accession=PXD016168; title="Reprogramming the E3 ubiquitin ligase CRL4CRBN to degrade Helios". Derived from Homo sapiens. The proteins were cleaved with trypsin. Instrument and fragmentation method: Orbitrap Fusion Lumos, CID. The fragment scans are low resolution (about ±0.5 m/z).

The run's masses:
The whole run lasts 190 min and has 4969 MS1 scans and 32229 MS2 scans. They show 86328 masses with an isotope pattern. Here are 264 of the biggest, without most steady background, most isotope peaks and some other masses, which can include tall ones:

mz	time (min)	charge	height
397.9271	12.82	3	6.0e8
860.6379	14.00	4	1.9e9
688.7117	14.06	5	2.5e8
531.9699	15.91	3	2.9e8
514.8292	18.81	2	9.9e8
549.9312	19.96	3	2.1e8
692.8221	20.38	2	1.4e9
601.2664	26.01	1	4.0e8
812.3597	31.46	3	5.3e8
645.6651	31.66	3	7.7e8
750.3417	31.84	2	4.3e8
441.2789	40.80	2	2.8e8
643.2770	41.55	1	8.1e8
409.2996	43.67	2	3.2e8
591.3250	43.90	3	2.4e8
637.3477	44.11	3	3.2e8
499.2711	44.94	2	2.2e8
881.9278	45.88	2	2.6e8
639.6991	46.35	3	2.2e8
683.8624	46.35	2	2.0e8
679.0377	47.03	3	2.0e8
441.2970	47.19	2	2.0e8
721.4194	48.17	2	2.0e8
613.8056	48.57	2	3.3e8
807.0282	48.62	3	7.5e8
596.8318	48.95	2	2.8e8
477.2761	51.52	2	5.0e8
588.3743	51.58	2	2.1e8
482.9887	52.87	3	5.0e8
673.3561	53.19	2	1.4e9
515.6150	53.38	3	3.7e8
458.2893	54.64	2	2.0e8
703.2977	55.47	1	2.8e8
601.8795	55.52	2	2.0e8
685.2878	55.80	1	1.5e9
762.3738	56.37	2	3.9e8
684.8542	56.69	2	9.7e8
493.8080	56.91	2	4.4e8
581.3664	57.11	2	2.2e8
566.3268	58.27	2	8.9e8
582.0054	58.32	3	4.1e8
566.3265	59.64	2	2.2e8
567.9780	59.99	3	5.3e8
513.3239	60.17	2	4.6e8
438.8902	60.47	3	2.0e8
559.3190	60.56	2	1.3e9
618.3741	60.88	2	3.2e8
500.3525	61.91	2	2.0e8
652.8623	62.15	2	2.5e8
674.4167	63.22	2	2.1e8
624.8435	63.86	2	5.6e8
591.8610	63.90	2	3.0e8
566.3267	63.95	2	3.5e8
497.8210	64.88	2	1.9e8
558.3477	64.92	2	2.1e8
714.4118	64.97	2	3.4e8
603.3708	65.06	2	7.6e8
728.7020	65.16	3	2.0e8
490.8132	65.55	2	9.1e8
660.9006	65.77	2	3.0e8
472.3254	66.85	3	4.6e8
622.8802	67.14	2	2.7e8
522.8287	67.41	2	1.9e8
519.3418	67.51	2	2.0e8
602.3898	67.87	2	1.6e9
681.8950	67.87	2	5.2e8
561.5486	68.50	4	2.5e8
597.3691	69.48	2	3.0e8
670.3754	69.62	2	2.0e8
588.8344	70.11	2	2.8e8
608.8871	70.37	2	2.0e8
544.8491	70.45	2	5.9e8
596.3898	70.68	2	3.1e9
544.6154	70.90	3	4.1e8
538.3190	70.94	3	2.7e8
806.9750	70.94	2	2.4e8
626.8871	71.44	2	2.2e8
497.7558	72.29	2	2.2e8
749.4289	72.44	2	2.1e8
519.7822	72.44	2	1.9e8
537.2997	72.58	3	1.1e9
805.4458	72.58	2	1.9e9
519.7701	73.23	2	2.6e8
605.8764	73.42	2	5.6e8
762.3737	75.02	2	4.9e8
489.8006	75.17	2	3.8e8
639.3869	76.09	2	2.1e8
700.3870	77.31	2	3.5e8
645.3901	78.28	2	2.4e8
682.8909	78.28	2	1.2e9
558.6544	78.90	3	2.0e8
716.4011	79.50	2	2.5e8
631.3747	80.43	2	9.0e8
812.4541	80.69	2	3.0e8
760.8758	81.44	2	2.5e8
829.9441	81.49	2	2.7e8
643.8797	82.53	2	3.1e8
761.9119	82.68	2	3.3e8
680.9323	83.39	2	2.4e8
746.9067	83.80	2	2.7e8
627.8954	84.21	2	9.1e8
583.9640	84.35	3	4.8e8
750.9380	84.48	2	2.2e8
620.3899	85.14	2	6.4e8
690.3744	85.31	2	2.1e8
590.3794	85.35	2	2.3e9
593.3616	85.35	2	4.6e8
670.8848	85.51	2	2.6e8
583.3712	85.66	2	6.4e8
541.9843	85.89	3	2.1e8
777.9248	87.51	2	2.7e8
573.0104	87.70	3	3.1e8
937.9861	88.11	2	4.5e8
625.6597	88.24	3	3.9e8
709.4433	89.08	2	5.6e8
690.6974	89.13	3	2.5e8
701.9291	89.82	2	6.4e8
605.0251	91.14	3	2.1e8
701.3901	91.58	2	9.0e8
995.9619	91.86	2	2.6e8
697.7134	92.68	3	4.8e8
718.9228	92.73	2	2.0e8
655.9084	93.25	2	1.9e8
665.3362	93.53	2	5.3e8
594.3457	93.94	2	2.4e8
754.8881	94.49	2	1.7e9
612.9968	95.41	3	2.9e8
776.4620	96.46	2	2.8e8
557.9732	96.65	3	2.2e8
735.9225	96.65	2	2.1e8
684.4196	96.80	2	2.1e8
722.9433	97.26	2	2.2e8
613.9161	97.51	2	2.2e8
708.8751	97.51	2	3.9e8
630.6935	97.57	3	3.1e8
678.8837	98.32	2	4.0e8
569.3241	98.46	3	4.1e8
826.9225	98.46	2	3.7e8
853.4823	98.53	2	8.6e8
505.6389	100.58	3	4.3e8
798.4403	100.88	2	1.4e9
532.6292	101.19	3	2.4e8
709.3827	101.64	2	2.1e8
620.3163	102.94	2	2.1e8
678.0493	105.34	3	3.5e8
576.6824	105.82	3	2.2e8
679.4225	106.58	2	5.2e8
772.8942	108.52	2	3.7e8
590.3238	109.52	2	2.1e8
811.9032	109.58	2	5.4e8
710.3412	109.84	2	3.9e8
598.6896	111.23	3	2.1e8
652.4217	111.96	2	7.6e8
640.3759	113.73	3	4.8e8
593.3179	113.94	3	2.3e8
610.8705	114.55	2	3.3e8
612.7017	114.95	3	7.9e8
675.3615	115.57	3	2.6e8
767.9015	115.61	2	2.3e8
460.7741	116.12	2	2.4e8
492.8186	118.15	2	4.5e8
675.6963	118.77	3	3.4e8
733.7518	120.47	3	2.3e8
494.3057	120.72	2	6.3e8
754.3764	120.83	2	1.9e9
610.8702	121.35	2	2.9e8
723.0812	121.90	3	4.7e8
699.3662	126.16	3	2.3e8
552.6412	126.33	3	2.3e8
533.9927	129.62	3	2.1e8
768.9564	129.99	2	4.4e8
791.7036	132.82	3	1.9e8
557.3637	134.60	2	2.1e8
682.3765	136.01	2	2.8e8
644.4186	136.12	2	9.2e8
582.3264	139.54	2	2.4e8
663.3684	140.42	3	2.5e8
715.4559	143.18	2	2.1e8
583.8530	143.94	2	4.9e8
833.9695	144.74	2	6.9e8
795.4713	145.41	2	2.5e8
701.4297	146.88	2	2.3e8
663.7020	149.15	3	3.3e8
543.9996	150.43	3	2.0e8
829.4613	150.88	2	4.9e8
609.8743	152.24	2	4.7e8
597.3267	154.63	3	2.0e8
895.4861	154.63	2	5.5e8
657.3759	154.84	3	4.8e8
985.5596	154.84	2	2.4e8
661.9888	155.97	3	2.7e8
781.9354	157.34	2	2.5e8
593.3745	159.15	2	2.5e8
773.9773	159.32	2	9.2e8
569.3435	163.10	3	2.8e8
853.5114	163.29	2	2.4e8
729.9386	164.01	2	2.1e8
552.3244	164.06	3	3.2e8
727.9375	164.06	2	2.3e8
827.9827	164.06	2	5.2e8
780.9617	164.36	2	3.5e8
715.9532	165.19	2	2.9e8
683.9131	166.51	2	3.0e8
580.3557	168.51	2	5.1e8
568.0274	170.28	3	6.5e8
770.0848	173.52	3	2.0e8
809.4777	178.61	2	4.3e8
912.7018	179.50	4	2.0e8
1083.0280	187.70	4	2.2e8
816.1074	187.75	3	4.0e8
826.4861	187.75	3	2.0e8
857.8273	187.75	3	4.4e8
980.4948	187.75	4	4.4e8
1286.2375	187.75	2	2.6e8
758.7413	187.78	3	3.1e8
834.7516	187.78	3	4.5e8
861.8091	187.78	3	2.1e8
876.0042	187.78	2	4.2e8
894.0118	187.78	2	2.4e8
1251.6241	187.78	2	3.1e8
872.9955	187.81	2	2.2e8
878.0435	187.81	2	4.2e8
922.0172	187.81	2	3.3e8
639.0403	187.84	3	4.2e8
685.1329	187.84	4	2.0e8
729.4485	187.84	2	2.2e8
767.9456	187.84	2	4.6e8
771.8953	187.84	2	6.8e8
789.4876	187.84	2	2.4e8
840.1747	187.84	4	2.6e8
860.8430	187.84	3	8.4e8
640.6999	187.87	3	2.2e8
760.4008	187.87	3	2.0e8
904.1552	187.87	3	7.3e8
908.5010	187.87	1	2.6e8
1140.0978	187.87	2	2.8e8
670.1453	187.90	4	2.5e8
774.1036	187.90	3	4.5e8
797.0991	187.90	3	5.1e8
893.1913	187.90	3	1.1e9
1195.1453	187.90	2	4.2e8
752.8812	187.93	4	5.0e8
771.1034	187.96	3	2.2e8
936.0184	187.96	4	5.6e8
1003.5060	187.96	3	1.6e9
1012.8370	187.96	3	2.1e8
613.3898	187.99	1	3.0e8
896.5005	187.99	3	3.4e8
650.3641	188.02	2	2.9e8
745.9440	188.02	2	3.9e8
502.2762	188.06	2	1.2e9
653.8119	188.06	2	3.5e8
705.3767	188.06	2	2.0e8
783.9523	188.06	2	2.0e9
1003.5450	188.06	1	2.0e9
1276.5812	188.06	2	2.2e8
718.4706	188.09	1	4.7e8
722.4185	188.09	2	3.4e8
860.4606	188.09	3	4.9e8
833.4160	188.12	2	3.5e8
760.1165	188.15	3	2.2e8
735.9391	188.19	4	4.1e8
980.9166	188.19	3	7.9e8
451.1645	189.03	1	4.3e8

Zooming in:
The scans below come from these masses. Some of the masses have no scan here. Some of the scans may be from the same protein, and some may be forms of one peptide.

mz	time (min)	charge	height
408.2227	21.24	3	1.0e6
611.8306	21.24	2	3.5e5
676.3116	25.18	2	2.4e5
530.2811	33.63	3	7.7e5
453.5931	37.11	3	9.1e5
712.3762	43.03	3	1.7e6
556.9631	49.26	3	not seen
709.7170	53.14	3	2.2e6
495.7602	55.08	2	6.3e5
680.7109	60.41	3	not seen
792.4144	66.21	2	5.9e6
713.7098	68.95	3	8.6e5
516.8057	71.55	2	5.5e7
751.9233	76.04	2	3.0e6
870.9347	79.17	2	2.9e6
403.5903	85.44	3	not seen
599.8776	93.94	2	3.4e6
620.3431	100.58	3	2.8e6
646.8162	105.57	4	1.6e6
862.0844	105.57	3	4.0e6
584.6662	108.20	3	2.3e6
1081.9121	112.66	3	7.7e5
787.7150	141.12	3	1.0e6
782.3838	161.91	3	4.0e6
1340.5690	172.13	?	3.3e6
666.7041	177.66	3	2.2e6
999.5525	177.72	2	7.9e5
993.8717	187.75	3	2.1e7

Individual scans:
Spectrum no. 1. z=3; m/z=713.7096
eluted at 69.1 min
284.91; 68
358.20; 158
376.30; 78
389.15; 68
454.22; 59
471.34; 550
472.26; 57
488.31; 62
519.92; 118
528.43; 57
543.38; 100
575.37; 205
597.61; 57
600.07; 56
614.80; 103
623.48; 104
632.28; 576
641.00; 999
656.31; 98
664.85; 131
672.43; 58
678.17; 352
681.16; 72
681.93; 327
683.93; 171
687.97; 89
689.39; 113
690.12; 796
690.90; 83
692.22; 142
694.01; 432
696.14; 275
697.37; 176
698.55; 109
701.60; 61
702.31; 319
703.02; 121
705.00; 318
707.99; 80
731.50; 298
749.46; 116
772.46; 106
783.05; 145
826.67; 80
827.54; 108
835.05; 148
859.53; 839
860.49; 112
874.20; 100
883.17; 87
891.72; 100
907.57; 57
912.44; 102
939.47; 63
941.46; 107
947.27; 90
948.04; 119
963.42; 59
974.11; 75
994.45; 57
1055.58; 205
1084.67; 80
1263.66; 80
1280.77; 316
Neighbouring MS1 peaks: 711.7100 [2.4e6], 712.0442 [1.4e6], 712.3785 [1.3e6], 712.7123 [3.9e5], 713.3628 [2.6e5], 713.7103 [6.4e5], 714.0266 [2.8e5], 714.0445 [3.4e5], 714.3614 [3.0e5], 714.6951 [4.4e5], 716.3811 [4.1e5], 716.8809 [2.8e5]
Labelled peaks: b1 or y3-NH3 = 358.20, b2-NH3 = 454.22, b2 or y8(2+) = 471.34, y4 = 488.31, y9(2+) = 528.43, y5 = 575.37, b8(2+) = 600.07, y11(2+) = 641.00, y6-H2O = 672.43, y12(2+) = 705.00, parent-H2O(3+) = 707.99, b4 = 731.50, b11(2+) = 783.05, y7 = 827.54, y14(2+) = 835.05, b5 = 859.53, b5+i = 860.49, b13-H2O(2+) = 874.20, b13(2+) = 883.17, y15(2+) = 891.72, y8 = 941.46, b15-H2O(2+) = 974.11, y9 = 1055.58, b7 = 1084.67, y11-NH3 = 1263.66, y11 = 1280.77
Proposed peptide: (+229.16)-QIPYQPQNNHDSLLSR
Certainty: 99%
Protein: Tubby-related protein 3 (TULP3, O75386)

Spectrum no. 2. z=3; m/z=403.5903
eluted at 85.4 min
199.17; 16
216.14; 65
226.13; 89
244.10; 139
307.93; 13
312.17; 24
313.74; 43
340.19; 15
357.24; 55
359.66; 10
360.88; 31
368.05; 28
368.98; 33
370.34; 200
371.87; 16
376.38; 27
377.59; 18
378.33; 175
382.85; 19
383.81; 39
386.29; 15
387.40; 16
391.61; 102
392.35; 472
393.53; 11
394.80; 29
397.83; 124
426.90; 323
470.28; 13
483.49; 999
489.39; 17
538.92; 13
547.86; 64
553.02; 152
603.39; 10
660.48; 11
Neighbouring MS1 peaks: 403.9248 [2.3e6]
Labelled peaks: a2 = 216.14, b2-H2O = 226.13, b2 = 244.10, y3(2+) = 313.74, b3 = 357.24, b6(2+) = 360.88, y4(2+) = 370.34, y1 = 376.38, parent-H2O(3+) = 397.83, y5(2+) = 426.90, y6(2+) = 483.49, y7(2+) = 547.86
Proposed peptide: NELLLHLK(+229.16)
Certainty: 99%
Protein: Ras association domain-containing protein 2 (RASSF2, P50749)

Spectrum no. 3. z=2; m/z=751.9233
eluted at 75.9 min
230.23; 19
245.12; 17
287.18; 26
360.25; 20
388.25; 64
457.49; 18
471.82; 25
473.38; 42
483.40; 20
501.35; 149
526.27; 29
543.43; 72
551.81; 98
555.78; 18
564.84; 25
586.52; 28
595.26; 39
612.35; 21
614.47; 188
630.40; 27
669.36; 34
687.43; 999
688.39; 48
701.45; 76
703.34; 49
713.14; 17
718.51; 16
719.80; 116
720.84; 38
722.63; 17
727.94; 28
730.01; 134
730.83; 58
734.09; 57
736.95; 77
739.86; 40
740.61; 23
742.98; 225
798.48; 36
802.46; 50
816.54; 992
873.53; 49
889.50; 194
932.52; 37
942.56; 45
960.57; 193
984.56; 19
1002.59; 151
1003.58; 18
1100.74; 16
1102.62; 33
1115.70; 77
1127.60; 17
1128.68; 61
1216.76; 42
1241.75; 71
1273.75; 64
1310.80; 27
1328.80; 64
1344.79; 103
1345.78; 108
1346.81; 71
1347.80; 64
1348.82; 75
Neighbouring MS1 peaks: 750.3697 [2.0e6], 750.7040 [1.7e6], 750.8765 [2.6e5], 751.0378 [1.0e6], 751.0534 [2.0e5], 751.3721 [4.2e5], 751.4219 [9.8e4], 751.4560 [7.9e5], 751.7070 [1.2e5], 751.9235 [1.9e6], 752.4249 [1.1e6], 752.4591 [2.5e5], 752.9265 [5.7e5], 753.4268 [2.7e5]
Labelled peaks: b1 = 287.18, a2 = 360.25, b2 = 388.25, a3 = 473.38, b3-H2O = 483.40, b3 = 501.35, y5-NH3 = 526.27, y5 = 543.43, a4 = 586.52, y6-H2O = 612.35, b4 = 614.47, y6 = 630.40, y7-H2O = 669.36, y7 = 687.43, y7+i = 688.39, b5 = 701.45, parent-H2O(2+) = 742.98, b6-H2O = 798.48, y8 = 802.46, b6 = 816.54, b7 = 873.53, y9 = 889.50, b8-H2O = 942.56, b8 = 960.57, y10-H2O = 984.56, y10 = 1002.59, y10+i = 1003.58, y11 = 1115.70, b10 = 1128.68, y12 = 1216.76, b11 = 1241.75, b12-H2O = 1310.80, b12 = 1328.80
Proposed peptide: (+229.16)-GTLLSDGSPALSR
Certainty: 99%
Protein: Rho guanine nucleotide exchange factor 18 (ARHGEF18, Q6ZSZ5)

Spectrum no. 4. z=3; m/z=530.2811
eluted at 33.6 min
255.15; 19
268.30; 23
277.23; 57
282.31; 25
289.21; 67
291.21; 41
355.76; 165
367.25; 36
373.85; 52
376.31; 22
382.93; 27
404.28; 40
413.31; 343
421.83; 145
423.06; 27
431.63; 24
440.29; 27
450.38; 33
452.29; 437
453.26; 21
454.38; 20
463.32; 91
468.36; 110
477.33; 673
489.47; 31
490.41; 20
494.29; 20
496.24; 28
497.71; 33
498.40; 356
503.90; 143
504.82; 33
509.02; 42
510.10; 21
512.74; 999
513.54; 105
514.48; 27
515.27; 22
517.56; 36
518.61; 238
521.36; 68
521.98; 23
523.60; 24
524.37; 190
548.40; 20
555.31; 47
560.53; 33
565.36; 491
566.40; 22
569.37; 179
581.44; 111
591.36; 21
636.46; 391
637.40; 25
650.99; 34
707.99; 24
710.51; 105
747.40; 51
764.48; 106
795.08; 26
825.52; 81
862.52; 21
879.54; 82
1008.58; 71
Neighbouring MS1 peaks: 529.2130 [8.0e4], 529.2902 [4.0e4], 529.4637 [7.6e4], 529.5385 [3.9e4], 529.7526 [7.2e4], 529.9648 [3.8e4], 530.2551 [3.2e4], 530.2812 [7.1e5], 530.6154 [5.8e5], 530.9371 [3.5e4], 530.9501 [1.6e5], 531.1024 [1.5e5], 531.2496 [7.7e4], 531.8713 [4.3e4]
Labelled peaks: y2 = 289.21, b4(2+) = 355.76, b1 = 367.25, y6(2+) = 382.93, b5(2+) = 413.31, b2-H2O = 450.38, y3 = 452.29, y3+i = 453.26, b2 = 468.36, b6(2+) = 477.33, b7-H2O(2+) = 503.90, b7(2+) = 512.74, parent-H2O(3+) = 524.37, y4-NH3 = 548.40, y4 = 565.36, y4+i = 566.40, b8(2+) = 569.37, b3 = 581.44, y5 = 636.46, y5+i = 637.40, b9(2+) = 650.99, b10(2+) = 707.99, b4 = 710.51, y6 = 764.48, b5 = 825.52, y7-NH3 = 862.52, y7 = 879.54, y8 = 1008.58
Proposed peptide: (+229.16)-HTLEDQALYNR
Certainty: 99%
Protein: Adenosine deaminase (ADA, P00813)

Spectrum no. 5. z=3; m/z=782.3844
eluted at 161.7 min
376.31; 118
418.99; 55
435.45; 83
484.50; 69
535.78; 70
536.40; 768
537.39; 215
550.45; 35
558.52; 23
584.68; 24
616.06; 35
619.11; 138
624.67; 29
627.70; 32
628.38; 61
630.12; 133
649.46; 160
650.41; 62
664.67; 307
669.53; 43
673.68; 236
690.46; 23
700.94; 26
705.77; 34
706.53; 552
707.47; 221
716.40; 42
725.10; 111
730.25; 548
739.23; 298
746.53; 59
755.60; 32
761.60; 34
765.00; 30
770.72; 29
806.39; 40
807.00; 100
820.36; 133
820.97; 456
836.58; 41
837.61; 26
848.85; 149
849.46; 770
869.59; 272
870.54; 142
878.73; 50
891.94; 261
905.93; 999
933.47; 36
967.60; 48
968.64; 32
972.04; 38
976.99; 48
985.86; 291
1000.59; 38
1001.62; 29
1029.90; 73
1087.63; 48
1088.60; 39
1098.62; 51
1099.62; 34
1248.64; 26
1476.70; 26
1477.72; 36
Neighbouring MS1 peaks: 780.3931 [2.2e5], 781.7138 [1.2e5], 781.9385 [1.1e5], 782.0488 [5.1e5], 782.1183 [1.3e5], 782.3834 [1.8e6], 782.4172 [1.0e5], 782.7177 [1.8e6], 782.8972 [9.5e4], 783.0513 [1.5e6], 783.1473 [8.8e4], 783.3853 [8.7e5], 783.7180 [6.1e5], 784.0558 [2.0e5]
Labelled peaks: y1 = 376.31, b5(2+) = 418.99, y5(2+) = 435.45, b6(2+) = 484.50, y2 = 536.40, y2+i = 537.39, b8(2+) = 630.12, y3 = 649.46, y3+i = 650.41, b9-H2O(2+) = 664.67, b9(2+) = 673.68, y4 = 706.53, y4+i = 707.47, b10-H2O(2+) or b10-NH3(2+) = 730.25, b10(2+) = 739.23, y10(2+) = 755.60, b11(2+) = 820.36, b5 = 836.58, b5+i = 837.61, b12(2+) = 848.85, y5 = 869.59, y5+i = 870.54, y13(2+) = 933.47, b6 = 967.60, b6+i = 968.64, b14(2+) = 985.86, y6 = 1000.59, y6+i = 1001.62, y7 = 1087.63, y7+i = 1088.60, b7 = 1098.62, b7+i = 1099.62, b10 = 1476.70
Proposed peptide: (+229.16)-HLDQIMMC(+57.02)SMYGIC(+57.02)K(+229.16)
Certainty: 99%
Protein: Retinoblastoma-associated protein (RB1, P06400)

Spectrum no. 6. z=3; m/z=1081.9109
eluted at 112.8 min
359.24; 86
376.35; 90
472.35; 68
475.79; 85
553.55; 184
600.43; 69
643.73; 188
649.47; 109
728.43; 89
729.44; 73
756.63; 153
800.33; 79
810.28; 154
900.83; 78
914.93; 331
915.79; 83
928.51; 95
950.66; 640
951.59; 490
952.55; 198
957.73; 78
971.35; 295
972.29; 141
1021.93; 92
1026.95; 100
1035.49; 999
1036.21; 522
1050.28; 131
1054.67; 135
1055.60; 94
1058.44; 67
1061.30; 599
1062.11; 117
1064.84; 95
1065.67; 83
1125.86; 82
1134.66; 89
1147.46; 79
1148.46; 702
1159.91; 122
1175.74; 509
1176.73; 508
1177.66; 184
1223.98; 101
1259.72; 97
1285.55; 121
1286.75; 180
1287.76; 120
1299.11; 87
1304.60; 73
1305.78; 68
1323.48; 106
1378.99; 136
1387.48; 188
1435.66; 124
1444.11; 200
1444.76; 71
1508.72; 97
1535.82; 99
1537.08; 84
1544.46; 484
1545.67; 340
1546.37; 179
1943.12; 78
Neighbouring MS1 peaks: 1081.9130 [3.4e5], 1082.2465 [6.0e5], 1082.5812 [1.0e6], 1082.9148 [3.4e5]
Labelled peaks: b1 = 359.24, y1 = 376.35, b2 = 472.35, y6(2+) = 475.79, b3 = 600.43, b9(2+) = 643.73, y3 = 649.47, b4 = 728.43, b11(2+) = 756.63, b12(2+) = 800.33, b14(2+) = 914.93, y6 = 950.66, y6+i = 951.59, b15(2+) or y15-H2O(2+) = 971.35, b16(2+) = 1035.49, y16(2+) = 1058.44, b18(2+) = 1147.46, y8 = 1175.74, y9-NH3 = 1286.75, y9-NH3+i = 1287.76
Proposed peptide: (+229.16)-ELQQAQTTRPESTQIQPQPGFC(+57.02)IK(+229.16)
Certainty: 99%
Protein: PIH1 domain-containing protein 1 (PIH1D1, Q9NWS0)

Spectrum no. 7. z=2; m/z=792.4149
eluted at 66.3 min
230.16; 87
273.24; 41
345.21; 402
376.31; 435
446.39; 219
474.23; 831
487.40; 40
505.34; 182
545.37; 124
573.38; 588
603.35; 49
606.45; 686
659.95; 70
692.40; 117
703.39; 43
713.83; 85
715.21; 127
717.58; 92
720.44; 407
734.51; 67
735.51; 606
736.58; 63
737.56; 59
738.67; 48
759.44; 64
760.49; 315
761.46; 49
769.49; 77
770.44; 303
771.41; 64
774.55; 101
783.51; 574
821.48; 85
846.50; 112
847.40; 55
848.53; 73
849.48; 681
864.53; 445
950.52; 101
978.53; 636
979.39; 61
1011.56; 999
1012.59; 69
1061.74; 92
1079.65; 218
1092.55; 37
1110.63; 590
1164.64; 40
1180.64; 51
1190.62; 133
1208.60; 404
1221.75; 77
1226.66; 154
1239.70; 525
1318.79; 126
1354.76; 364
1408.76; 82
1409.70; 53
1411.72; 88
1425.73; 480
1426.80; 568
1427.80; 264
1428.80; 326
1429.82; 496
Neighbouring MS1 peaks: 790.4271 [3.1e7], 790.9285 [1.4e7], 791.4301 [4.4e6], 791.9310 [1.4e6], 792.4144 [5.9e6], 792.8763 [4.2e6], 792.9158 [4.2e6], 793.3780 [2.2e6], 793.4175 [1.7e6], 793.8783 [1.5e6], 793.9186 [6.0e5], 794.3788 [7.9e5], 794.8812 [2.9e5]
Labelled peaks: b1 = 345.21, y1 = 376.31, a2 = 446.39, b2 = 474.23, y2-H2O = 487.40, y2 = 505.34, a3 = 545.37, b3 = 573.38, y3 = 606.45, a4 = 692.40, b4-NH3 = 703.39, b4 = 720.44, y4 = 735.51, y4+i = 736.58, parent-H2O(2+) = 783.51, a5 = 821.48, y5-H2O = 846.50, b5 = 849.48, y5 = 864.53, a6 = 950.52, b6 = 978.53, b6+i = 979.39, y6 = 1011.56, y6+i = 1012.59, b7 = 1079.65, y7-H2O = 1092.55, y7 = 1110.63, a8 = 1180.64, b8-H2O = 1190.62, b8 = 1208.60, y8-H2O = 1221.75, y8 = 1239.70
Proposed peptide: (+229.16)-DEVFEETEK(+229.16)
Certainty: 99%
Protein: Dynamin-binding protein (DNMBP, Q6XZF7)

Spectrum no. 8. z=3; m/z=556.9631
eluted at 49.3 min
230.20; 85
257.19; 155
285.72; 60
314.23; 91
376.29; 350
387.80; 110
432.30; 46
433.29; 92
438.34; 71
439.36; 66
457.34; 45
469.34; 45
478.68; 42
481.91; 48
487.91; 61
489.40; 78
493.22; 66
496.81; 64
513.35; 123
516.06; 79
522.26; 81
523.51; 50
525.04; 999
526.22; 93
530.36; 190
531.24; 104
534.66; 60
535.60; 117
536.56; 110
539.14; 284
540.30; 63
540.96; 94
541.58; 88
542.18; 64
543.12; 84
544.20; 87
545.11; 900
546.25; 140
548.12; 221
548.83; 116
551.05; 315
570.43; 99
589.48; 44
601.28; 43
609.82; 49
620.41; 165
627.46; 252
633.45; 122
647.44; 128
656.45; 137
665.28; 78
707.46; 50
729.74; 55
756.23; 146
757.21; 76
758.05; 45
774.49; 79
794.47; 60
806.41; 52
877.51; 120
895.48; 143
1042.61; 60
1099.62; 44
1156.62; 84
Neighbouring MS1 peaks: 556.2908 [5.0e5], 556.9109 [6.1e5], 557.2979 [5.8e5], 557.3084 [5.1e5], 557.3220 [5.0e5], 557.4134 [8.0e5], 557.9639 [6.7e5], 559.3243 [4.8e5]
Labelled peaks: y2(2+) = 257.19, y3(2+) = 285.72, y4(2+) = 314.23, y1 = 376.29, y5(2+) = 387.80, y6(2+) = 438.34, y7(2+) = 481.91, y2 = 513.35, y8(2+) = 525.04, b8-H2O(2+) = 541.58, parent-H2O(3+) = 551.05, y3 = 570.43, b3 = 620.41, y4 = 627.46, b10(2+) or y10-H2O(2+) = 647.44, y10(2+) = 656.45, b4 = 707.46, y5 = 774.49, b5 = 794.47, b6-H2O = 877.51, b6 = 895.48, b7 = 1042.61, b8 = 1099.62, b9 = 1156.62
Proposed peptide: (+229.16)-QFDSSTFGGHK(+229.16)
Certainty: 99%
Protein: Tyrosine-protein kinase ABL1 (ABL1, P00519)

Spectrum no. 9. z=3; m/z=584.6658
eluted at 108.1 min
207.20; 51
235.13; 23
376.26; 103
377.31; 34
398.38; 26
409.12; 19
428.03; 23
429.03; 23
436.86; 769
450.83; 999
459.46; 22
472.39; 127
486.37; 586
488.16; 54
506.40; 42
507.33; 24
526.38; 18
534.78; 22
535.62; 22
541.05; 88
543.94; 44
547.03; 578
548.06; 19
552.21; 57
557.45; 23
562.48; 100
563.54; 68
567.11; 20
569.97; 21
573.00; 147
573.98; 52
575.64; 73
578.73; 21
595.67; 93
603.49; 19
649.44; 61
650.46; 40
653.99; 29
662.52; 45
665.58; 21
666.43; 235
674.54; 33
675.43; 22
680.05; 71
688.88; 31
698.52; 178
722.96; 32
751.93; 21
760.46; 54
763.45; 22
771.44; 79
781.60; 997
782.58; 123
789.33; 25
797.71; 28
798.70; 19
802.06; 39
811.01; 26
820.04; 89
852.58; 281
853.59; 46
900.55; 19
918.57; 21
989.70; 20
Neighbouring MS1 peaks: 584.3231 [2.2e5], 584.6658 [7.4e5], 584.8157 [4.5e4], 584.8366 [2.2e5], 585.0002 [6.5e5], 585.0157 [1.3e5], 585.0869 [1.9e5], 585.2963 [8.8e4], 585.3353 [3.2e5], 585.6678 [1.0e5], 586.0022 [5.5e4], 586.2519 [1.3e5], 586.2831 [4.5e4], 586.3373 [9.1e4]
Labelled peaks: b5(2+) = 450.83, b6(2+) = 486.37, b2 = 506.40, b12(3+) = 541.05, y10(2+) = 543.94, b9(2+) = 662.52, b3 = 666.43, b11(2+) = 760.46, b4 = 763.45, y7 = 781.60, y7+i = 782.58, b12(2+) = 811.01, y8 = 852.58, y8+i = 853.59, b5 = 900.55, y9 = 989.70
Proposed peptide: (+229.16)-YIC(+57.02)PHAPVRPVTL
Certainty: 99%
Protein: Acyl-protein thioesterase 1 (LYPLA1, O75608)

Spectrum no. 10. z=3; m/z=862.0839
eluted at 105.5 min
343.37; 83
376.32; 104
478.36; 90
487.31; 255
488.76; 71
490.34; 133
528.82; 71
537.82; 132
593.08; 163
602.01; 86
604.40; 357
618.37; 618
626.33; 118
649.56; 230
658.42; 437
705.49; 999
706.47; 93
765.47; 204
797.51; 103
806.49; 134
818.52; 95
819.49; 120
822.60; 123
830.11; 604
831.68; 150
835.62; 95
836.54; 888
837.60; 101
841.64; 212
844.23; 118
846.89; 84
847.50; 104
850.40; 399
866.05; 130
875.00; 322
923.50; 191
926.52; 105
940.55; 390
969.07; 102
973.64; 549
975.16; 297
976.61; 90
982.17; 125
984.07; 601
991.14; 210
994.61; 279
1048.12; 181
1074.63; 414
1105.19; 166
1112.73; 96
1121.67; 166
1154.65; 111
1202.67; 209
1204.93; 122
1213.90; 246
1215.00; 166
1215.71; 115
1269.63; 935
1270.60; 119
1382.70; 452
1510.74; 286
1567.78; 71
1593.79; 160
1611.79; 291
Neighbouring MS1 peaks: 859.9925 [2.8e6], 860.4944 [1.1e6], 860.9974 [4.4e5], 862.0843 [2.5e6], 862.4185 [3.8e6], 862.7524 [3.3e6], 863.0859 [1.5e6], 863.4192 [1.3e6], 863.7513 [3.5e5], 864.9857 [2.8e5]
Labelled peaks: b1 = 343.37, y1 = 376.32, y6(2+) = 487.31, y2 = 490.34, y7-H2O(2+) = 528.82, y7(2+) = 537.82, y3 = 604.40, b3 = 618.37, b9-H2O(2+) = 626.33, y9-H2O(2+) = 649.56, y9(2+) = 658.42, y4 = 705.49, y4+i = 706.47, b4 = 765.47, b12-H2O(2+) = 797.51, b12(2+) = 806.49, y5-H2O = 818.52, y5-NH3 = 819.49, b5 or y12-H2O(2+) = 822.60, y12(2+) = 831.68, y5 = 836.54, y5+i = 837.60, b13-H2O(2+) = 866.05, b13(2+) = 875.00, b6 = 923.50, b14(2+) = 940.55, y6 = 973.64, y15-H2O(2+) = 975.16, b7-H2O = 976.61, b15-H2O(2+) = 982.17, y15(2+) = 984.07, b15(2+) = 991.14, b7 = 994.61, b16(2+) = 1048.12, y7 = 1074.63, b17(2+) = 1105.19, y17-H2O(2+) = 1112.73, y17(2+) = 1121.67, b8 = 1154.65, y8 = 1202.67, b9 = 1269.63, b9+i = 1270.60, b10 = 1382.70, b11 = 1510.74, b12-H2O = 1593.79, b12 = 1611.79
Proposed peptide: (+229.16)-IC(+57.02)DFGTAC(+57.02)DIQTHMTNNK(+229.16)
Certainty: 99%
Protein: Mitogen-activated protein kinase kinase kinase 7 (MAP3K7, O43318)

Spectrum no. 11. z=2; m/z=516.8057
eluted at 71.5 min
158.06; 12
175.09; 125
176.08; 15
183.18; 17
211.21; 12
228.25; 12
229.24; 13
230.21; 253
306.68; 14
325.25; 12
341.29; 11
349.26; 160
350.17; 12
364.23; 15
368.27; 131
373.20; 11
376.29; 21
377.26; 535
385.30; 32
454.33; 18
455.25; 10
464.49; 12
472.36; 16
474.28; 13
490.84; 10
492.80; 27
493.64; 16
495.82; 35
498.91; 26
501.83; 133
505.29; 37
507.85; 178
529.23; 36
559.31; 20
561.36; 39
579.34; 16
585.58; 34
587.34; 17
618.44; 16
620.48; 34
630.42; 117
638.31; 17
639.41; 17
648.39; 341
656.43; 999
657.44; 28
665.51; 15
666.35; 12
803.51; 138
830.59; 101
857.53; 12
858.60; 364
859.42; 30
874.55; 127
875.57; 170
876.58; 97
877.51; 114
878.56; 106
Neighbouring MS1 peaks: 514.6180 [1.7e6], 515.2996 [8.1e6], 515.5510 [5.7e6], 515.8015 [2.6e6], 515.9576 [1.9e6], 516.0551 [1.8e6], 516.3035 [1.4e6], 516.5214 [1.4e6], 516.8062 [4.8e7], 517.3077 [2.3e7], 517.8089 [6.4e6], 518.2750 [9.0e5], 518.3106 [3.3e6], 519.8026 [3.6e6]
Labelled peaks: y1 = 175.09, a1 = 349.26, y3-NH3 = 368.27, b1 = 377.26, y3 = 385.30, parent-H2O(2+) = 507.85, y5 = 559.31, b3 = 561.36, a4 = 620.48, b4-H2O = 630.42, b4 = 648.39, y6 = 656.43, y6+i = 657.44, b6 = 858.60, b6+i = 859.42
Proposed peptide: (+229.16)-FPSSPLR
Certainty: 99%
Protein: Retinoblastoma-associated protein (RB1, P06400)

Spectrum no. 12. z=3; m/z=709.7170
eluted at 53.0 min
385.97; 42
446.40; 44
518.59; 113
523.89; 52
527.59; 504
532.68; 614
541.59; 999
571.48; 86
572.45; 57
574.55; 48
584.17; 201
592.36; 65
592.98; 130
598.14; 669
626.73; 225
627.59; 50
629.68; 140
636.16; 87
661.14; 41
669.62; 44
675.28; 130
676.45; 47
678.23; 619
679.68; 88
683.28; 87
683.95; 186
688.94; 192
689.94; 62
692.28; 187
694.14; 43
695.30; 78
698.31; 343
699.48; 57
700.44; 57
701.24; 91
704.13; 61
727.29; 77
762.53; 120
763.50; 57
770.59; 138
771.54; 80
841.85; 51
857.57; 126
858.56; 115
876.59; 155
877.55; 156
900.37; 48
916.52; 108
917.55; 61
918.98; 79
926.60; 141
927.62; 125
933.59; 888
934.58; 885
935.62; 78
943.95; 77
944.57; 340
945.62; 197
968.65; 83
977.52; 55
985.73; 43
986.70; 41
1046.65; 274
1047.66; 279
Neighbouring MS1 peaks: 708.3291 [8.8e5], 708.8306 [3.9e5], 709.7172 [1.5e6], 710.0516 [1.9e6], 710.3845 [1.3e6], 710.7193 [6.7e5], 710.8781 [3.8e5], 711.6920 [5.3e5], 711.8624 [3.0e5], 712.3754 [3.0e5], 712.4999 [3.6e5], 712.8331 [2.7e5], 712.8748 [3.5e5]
Labelled peaks: y4 = 446.40, y10(2+) = 523.89, b8(2+) = 541.59, b3 = 571.48, y5 = 574.55, y11(2+) = 592.36, b9(2+) = 598.14, y12(2+) = 636.16, y13(2+) = 679.68, y7 = 762.53, y7+i = 763.50, b5 = 770.59, b5+i = 771.54, b6 = 857.57, y8 = 876.59, y9-NH3 or a7 = 916.52, b7-H2O = 926.60, y9 = 933.59, b7 = 944.57, b7+i = 945.62, y10 = 1046.65
Proposed peptide: (+229.16)-VLEQASSHIGNSTQATVR
Certainty: 99%
Protein: Atlastin-3 (ATL3, Q6DD88)

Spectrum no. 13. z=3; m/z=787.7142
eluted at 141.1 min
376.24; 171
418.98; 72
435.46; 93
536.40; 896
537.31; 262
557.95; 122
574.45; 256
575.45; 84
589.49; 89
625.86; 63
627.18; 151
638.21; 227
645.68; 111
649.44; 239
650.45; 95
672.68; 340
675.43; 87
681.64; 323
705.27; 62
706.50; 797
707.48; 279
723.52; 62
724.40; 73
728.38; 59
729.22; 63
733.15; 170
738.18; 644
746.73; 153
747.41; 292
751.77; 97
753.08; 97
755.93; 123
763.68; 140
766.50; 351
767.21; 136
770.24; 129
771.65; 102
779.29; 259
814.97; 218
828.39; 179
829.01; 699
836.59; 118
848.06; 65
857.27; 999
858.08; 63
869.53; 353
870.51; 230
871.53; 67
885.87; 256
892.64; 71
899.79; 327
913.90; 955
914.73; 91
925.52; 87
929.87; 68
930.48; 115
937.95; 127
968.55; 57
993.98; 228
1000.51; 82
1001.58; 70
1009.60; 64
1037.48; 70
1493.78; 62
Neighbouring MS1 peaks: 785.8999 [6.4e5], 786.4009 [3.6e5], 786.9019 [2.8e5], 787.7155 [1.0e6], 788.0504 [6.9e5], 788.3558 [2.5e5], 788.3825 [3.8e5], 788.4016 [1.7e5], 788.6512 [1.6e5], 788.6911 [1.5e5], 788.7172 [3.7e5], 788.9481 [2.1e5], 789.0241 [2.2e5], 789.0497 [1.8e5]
Relative to scan 5, this peptide measures about 15.99 Da heavier. Shared peaks include scan 5's b5(2+), y1, y2, y3, y4, y5, y5(2+) and y6. Moved by the same mass, divided by the ion's charge: that scan's b8(2+) to 638.21, b9(2+) to 681.64, b10(2+) to 746.73, b11(2+) to 828.39, b12(2+) to 857.27.
Labelled peaks: y1 = 376.24, b5(2+) = 418.98, y5(2+) = 435.46, y2 = 536.40, y2+i = 537.31, b7(2+) = 557.95, b8(2+) = 638.21, y3 = 649.44, y3+i = 650.45, b9(2+) = 681.64, y4 = 706.50, y4+i = 707.48, b4 = 723.52, b10(2+) = 746.73, y10(2+) = 763.68, b11(2+) = 828.39, b5 = 836.59, b12-H2O(2+) = 848.06, b12(2+) = 857.27, y5 = 869.53, y5+i = 870.51, b13(2+) = 913.90, y6 = 1000.51
Proposed peptide: (+229.16)-HLDQIMM(+15.99)C(+57.02)SMYGIC(+57.02)K(+229.16)
Certainty: 60%
Competing matches: (+229.16)-HLDQIM(+15.99)MC(+57.02)SMYGIC(+57.02)K(+229.16), 40%
Protein: Retinoblastoma-associated protein (RB1, P06400)

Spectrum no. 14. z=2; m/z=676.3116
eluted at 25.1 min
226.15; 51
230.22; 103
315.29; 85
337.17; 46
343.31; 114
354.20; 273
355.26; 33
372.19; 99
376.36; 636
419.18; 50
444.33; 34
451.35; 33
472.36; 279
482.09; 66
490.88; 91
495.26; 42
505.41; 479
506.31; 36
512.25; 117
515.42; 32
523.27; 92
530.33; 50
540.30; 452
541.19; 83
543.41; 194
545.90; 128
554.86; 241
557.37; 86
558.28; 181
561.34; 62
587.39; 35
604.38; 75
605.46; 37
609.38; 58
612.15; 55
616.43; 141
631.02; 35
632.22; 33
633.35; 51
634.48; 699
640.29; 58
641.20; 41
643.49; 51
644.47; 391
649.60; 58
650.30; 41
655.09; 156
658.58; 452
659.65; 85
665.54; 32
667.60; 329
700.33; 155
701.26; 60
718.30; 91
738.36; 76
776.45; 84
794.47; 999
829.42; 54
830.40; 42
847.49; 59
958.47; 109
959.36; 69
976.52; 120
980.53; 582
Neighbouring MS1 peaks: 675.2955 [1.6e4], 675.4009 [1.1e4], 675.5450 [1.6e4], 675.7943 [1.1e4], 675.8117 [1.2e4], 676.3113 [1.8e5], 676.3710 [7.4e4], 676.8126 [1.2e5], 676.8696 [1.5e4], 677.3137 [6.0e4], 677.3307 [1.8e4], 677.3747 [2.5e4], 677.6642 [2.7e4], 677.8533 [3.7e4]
Labelled peaks: b2-H2O = 226.15, b3-H2O = 354.20, b3 = 372.19, y1 = 376.36, y5(2+) = 490.88, y2 = 505.41, y2+i = 506.31, a4 = 530.33, b4-H2O = 540.30, b4-H2O+i = 541.19, y6-H2O(2+) = 545.90, y6(2+) = 554.86, b4 = 558.28, y3-H2O = 616.43, y3 = 634.48, parent-H2O(2+) = 667.60, b5-H2O = 700.33, b5 = 718.30, y4-H2O = 776.45, y4 = 794.47, b6-H2O = 829.42, b6 = 847.49, b7-H2O = 958.47, b7 = 976.52, y5 = 980.53
Proposed peptide: ENQWC(+57.02)EEK(+229.16)
Certainty: 99%
Protein: S-phase kinase-associated protein 1 (SKP1, P63208)

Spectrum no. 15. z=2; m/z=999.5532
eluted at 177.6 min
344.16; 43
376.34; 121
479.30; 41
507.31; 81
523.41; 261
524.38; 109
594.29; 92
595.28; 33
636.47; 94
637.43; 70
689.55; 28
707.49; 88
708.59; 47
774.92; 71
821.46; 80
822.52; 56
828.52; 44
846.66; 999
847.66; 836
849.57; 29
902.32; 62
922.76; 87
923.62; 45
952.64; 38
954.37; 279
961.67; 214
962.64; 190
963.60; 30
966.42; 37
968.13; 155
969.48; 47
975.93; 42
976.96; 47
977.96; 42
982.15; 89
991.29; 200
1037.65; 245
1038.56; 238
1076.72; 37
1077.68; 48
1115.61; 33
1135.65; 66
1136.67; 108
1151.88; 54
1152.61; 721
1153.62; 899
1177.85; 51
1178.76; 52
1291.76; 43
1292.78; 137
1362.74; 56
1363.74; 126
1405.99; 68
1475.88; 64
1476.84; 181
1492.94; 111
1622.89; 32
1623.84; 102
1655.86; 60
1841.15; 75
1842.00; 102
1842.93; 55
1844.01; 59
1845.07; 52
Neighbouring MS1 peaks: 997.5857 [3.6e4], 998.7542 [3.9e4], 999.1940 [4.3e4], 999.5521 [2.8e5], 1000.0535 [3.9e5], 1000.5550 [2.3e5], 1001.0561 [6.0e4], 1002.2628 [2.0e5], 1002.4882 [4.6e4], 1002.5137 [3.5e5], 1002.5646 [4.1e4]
Labelled peaks: b1 = 344.16, y1 = 376.34, a2 = 479.30, b2 = 507.31, y2 = 523.41, y2+i = 524.38, b3 = 594.29, b3+i = 595.28, y3 = 636.47, b4-H2O = 689.55, b4 = 707.49, b4+i = 708.59, b5 = 821.46, y5 = 846.66, y6 = 961.67, b7 = 1037.65, y7 = 1076.72, b8-NH3 = 1135.65, b8 = 1152.61, y8 = 1177.85, y9 = 1291.76, b10 = 1362.74, b11 = 1475.88, b12 = 1622.89
Proposed peptide: (+229.16)-NYSLNTDDPLIFK(+229.16)
Certainty: 99%
Protein: Adenosine deaminase (ADA, P00813)

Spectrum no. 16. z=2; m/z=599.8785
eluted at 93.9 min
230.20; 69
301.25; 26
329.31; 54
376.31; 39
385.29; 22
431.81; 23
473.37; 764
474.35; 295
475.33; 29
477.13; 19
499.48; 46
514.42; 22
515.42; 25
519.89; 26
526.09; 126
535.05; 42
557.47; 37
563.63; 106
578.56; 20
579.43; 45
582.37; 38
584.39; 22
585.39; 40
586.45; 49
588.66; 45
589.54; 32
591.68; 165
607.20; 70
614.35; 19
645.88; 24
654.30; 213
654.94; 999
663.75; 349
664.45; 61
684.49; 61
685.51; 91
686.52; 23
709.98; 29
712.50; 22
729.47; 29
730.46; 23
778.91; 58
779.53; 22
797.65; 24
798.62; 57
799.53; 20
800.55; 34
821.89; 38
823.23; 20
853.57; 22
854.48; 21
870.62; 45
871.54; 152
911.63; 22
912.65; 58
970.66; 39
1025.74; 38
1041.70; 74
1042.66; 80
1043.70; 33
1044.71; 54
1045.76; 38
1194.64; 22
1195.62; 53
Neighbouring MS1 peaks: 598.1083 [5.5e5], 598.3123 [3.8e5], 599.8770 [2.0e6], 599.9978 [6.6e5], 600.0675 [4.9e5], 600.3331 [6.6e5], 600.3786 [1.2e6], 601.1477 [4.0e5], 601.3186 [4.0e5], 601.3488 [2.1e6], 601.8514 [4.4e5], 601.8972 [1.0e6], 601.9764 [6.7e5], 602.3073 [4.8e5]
Labelled peaks: a1 = 301.25, b1 = 329.31, y3-NH3 = 385.29, b3 = 514.42, y4 = 515.42, b4 = 585.39, y5 = 614.35, b5 = 684.49, y6 = 685.51, y6+i = 686.52, b6-H2O = 779.53, b6 = 797.65, y8-NH3 = 853.57, y8 = 870.62, b7 = 911.63
Proposed peptide: (+229.16)-VANAVINLR
Certainty: 90%
Protein: DNA replication ATP-dependent helicase/nuclease DNA2 (DNA2, P51530)

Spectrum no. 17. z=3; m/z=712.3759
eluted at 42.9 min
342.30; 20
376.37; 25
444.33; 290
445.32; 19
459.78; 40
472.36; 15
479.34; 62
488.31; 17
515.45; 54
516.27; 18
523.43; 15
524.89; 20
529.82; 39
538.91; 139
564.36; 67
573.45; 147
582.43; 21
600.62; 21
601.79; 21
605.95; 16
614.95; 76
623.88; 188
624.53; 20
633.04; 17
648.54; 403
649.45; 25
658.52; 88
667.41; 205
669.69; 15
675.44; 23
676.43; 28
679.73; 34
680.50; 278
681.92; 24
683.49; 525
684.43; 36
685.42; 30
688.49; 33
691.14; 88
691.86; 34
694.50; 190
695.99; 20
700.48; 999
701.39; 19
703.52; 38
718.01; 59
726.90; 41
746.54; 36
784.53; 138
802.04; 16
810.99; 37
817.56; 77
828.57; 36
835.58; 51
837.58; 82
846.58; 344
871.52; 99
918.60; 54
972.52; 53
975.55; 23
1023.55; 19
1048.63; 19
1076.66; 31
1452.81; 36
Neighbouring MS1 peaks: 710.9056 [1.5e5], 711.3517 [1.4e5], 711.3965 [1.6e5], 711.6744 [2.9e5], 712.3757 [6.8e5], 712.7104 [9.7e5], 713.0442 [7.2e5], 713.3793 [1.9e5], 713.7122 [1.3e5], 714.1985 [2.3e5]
Labelled peaks: y7(2+) = 342.30, y4 = 444.33, y4+i = 445.32, y5 = 515.45, y5+i = 516.27, b10(2+) = 538.91, b11-H2O(2+) = 573.45, b11(2+) = 582.43, b12-H2O(2+) = 623.88, b13-H2O(2+) = 667.41, b5 = 675.44, b13(2+) = 676.43, y7 = 683.49, y7+i = 684.43, b14-H2O(2+) = 718.01, b14(2+) = 726.90, b6 = 746.54, y8 = 784.53, b16(2+) = 810.99, b7 = 817.56, b17-H2O(2+) = 837.58, b17(2+) = 846.58, y9 = 871.52, b8 = 918.60, y10 = 972.52, b9 = 975.55, b10 = 1076.66, b14 = 1452.81
Proposed peptide: (+229.16)-SLSSAAATGTSTSTPAAPTAR
Certainty: 99%
Protein: Ribosomal L1 domain-containing protein 1 (RSL1D1, O76021)

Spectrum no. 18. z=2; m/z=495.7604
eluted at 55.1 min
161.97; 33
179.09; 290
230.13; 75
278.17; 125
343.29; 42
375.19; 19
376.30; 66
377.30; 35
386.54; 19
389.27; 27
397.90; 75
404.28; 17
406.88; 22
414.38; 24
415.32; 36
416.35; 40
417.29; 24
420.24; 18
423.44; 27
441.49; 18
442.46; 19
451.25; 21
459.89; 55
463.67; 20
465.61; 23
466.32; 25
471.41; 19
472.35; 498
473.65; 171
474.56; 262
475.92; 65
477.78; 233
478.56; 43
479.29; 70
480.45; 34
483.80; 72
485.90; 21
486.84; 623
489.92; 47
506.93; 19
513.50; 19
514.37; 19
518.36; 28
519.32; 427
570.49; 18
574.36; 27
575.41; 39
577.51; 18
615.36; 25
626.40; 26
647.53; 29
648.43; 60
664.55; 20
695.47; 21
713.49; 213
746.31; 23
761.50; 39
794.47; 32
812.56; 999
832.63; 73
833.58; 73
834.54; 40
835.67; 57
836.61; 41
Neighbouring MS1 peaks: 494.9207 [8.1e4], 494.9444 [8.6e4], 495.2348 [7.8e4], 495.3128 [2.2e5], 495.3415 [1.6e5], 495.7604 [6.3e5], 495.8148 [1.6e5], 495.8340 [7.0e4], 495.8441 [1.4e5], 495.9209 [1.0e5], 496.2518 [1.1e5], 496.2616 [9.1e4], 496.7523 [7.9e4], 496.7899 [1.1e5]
Labelled peaks: y1 = 179.09, y2 = 278.17, b1 = 343.29, b2 = 472.35, parent-H2O(2+) = 486.84, y5 = 519.32, b4 = 626.40, b5-H2O = 695.47, b5 = 713.49, b6-H2O = 794.47, b6 = 812.56
Proposed peptide: (+229.16)-LEPGSVC(+57.02)
Certainty: 95%
Protein: Alcohol dehydrogenase class-3 (ADH5, P11766)

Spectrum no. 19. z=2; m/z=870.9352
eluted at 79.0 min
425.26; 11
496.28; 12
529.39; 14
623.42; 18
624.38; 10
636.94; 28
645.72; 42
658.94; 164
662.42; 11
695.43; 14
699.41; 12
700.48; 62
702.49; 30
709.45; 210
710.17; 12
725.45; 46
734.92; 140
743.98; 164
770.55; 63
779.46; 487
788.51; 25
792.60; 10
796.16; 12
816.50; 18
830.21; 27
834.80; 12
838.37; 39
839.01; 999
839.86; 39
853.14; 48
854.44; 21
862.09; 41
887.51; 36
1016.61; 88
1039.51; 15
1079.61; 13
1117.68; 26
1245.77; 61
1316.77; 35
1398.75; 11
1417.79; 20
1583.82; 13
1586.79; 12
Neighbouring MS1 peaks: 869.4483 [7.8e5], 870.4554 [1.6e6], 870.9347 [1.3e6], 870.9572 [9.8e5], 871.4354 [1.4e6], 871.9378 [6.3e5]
Labelled peaks: y5 = 496.28, b5 = 702.49, y7 = 725.45, a6 = 788.51, b6 = 816.50, y8 = 854.44, parent-H2O(2+) = 862.09, b7 = 887.51, b8 = 1016.61, b9 = 1117.68, b10 = 1245.77, b11 = 1316.77, b12 = 1417.79
Proposed peptide: (+229.16)-VNSTANAETQATSAF
Certainty: 90%
Protein: Retinoblastoma-associated protein (RB1, P06400)

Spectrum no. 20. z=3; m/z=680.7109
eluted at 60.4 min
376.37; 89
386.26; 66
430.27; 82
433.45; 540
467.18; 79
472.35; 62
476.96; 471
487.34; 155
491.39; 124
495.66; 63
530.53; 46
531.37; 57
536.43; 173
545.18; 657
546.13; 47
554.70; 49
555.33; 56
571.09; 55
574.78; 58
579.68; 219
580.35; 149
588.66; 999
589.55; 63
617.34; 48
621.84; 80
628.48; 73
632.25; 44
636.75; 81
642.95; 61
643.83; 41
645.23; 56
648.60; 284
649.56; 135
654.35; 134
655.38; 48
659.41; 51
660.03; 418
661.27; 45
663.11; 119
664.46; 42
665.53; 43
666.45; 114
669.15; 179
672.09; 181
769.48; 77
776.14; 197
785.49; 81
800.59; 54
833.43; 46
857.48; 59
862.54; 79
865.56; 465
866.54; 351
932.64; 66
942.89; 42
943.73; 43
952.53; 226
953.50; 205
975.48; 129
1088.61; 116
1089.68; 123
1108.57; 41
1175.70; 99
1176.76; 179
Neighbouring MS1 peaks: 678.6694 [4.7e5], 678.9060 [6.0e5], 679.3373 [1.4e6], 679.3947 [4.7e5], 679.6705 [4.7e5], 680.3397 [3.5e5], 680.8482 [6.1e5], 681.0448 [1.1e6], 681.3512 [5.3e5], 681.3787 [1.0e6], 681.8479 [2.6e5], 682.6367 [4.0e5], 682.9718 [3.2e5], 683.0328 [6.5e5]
Labelled peaks: y1 = 376.37, y5(2+) = 433.45, b2 = 472.35, y6(2+) = 476.96, y2 = 491.39, b8(2+) = 545.18, b9(2+) = 588.66, y3 = 654.35, y3+i = 655.38, b5 = 769.48, y5 = 865.56, b6 = 932.64, y6 = 952.53, b8 = 1088.61, y8 = 1108.57, b9 = 1175.70
Proposed peptide: NK(+229.16)PTVYGVSPNYDK(+229.16)
Certainty: 99%
Protein: Tyrosine-protein kinase ABL1 (ABL1, P00519)

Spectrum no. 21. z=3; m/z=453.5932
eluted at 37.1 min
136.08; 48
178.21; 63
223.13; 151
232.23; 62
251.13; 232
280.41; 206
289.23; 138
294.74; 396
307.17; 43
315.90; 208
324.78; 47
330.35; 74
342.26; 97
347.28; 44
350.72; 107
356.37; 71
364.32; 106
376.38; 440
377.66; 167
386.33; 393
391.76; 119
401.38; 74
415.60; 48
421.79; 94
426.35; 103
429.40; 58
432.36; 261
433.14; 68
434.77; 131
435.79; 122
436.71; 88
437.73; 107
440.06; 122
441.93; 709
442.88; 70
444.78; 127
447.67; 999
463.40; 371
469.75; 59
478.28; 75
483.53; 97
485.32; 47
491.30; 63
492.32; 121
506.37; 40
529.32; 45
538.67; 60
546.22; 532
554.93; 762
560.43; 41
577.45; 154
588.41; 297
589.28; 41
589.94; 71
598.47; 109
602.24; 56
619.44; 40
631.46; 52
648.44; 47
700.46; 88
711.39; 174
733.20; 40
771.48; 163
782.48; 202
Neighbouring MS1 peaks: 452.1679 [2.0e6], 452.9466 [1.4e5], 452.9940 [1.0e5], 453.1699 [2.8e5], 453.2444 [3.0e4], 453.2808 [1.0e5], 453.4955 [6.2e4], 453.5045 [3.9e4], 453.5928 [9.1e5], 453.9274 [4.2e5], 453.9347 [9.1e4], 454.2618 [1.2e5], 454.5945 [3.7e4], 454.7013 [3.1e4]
Labelled peaks: a2 = 223.13, y2(2+) = 232.23, b2 = 251.13, y3(2+) = 289.23, y4(2+) = 324.78, b6-H2O(2+) = 347.28, b6(2+) = 356.37, y1 = 376.38, b7(2+) = 391.76, y6(2+) = 437.73, parent-H2O(3+) = 447.67, y2 = 463.40, b9-H2O(2+) = 483.53, b4 = 485.32, b9(2+) = 492.32, y7(2+) = 506.37, y8(2+) = 554.93, y3-NH3 = 560.43, y3 = 577.45, y9(2+) or b5 = 598.47, y4-NH3 = 631.46, y4 = 648.44, b6 = 711.39, b7 = 782.48
Proposed peptide: YSPHLLANSK(+229.16)
Certainty: 99%
Protein: Adenosine deaminase (ADA, P00813)

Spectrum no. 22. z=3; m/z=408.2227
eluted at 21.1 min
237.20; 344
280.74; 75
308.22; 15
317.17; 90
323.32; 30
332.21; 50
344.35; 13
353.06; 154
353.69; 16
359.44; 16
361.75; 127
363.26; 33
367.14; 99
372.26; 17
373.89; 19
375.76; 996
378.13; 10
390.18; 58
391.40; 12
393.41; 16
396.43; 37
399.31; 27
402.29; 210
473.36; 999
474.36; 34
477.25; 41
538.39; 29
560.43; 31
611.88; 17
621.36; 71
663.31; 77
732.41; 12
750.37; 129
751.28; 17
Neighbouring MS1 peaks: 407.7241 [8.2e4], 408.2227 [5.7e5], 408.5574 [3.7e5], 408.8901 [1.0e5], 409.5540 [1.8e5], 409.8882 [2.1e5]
Labelled peaks: y2(2+) = 237.20, y3(2+) = 280.74, b5-H2O(2+) = 323.32, b5(2+) = 332.21, b3 = 363.26, b6-NH3(2+) or b6-H2O(2+) = 367.14, b6(2+) = 375.76, parent-H2O(3+) = 402.29, y2 = 473.36, y2+i = 474.36, b4 = 477.25, y3 = 560.43, b5 = 663.31, b6 = 750.37, b6+i = 751.28
Proposed peptide: HQPNWSPK(+229.16)
Certainty: 95%
Protein: Adenosine deaminase (ADA, P00813)

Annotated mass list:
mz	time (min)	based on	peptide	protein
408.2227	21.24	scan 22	HQPNWSPK(+229.16)	ADA
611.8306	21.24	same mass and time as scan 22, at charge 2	HQPNWSPK(+229.16)	ADA
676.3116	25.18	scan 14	ENQWC(+57.02)EEK(+229.16)	SKP1
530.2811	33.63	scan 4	(+229.16)-HTLEDQALYNR	ADA
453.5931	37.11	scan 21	YSPHLLANSK(+229.16)	ADA
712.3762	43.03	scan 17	(+229.16)-SLSSAAATGTSTSTPAAPTAR	RSL1D1
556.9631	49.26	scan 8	(+229.16)-QFDSSTFGGHK(+229.16)	ABL1
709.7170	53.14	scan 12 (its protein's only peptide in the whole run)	(+229.16)-VLEQASSHIGNSTQATVR	ATL3 (rests on one peptide)
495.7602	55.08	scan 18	(+229.16)-LEPGSVC(+57.02)	ADH5
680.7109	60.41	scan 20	NK(+229.16)PTVYGVSPNYDK(+229.16)	ABL1
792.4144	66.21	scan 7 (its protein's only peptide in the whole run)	(+229.16)-DEVFEETEK(+229.16)	DNMBP (rests on one peptide)
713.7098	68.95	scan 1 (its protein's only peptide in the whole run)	(+229.16)-QIPYQPQNNHDSLLSR	TULP3 (rests on one peptide)
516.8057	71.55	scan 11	(+229.16)-FPSSPLR	RB1
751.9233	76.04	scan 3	(+229.16)-GTLLSDGSPALSR	ARHGEF18
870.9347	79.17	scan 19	(+229.16)-VNSTANAETQATSAF	RB1
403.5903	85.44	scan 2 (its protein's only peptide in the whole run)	NELLLHLK(+229.16)	RASSF2 (rests on one peptide)
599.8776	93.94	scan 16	(+229.16)-VANAVINLR	DNA2
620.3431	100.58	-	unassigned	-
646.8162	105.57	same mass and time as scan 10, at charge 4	(+229.16)-IC(+57.02)DFGTAC(+57.02)DIQTHMTNNK(+229.16)	MAP3K7
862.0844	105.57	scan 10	(+229.16)-IC(+57.02)DFGTAC(+57.02)DIQTHMTNNK(+229.16)	MAP3K7
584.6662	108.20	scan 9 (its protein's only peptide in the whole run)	(+229.16)-YIC(+57.02)PHAPVRPVTL	LYPLA1 (rests on one peptide)
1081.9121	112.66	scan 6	(+229.16)-ELQQAQTTRPESTQIQPQPGFC(+57.02)IK(+229.16)	PIH1D1
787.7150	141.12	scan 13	(+229.16)-HLDQIMM(+15.99)C(+57.02)SMYGIC(+57.02)K(+229.16) (site uncertain)	RB1
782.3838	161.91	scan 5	(+229.16)-HLDQIMMC(+57.02)SMYGIC(+57.02)K(+229.16)	RB1
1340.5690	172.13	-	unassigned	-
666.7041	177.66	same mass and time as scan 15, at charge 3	(+229.16)-NYSLNTDDPLIFK(+229.16)	ADA
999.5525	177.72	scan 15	(+229.16)-NYSLNTDDPLIFK(+229.16)	ADA
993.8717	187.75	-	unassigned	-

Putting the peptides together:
- Scans 4, 15, 21 and 22: 4 peptides of Adenosine deaminase (ADA, P00813). These scans cover residues 102-111, 157-164, 241-251 and 289-301 of its 363 residues.
- Scans 5, 11, 13 and 19: 3 peptides of Retinoblastoma-associated protein (RB1, P06400). These scans cover residues 622-636, 699-713 and 792-798 of its 928 residues.
- Scans 8 and 20: 2 peptides of Tyrosine-protein kinase ABL1 (ABL1, P00519). These scans cover residues 221-234 and 746-756 of its 1130 residues.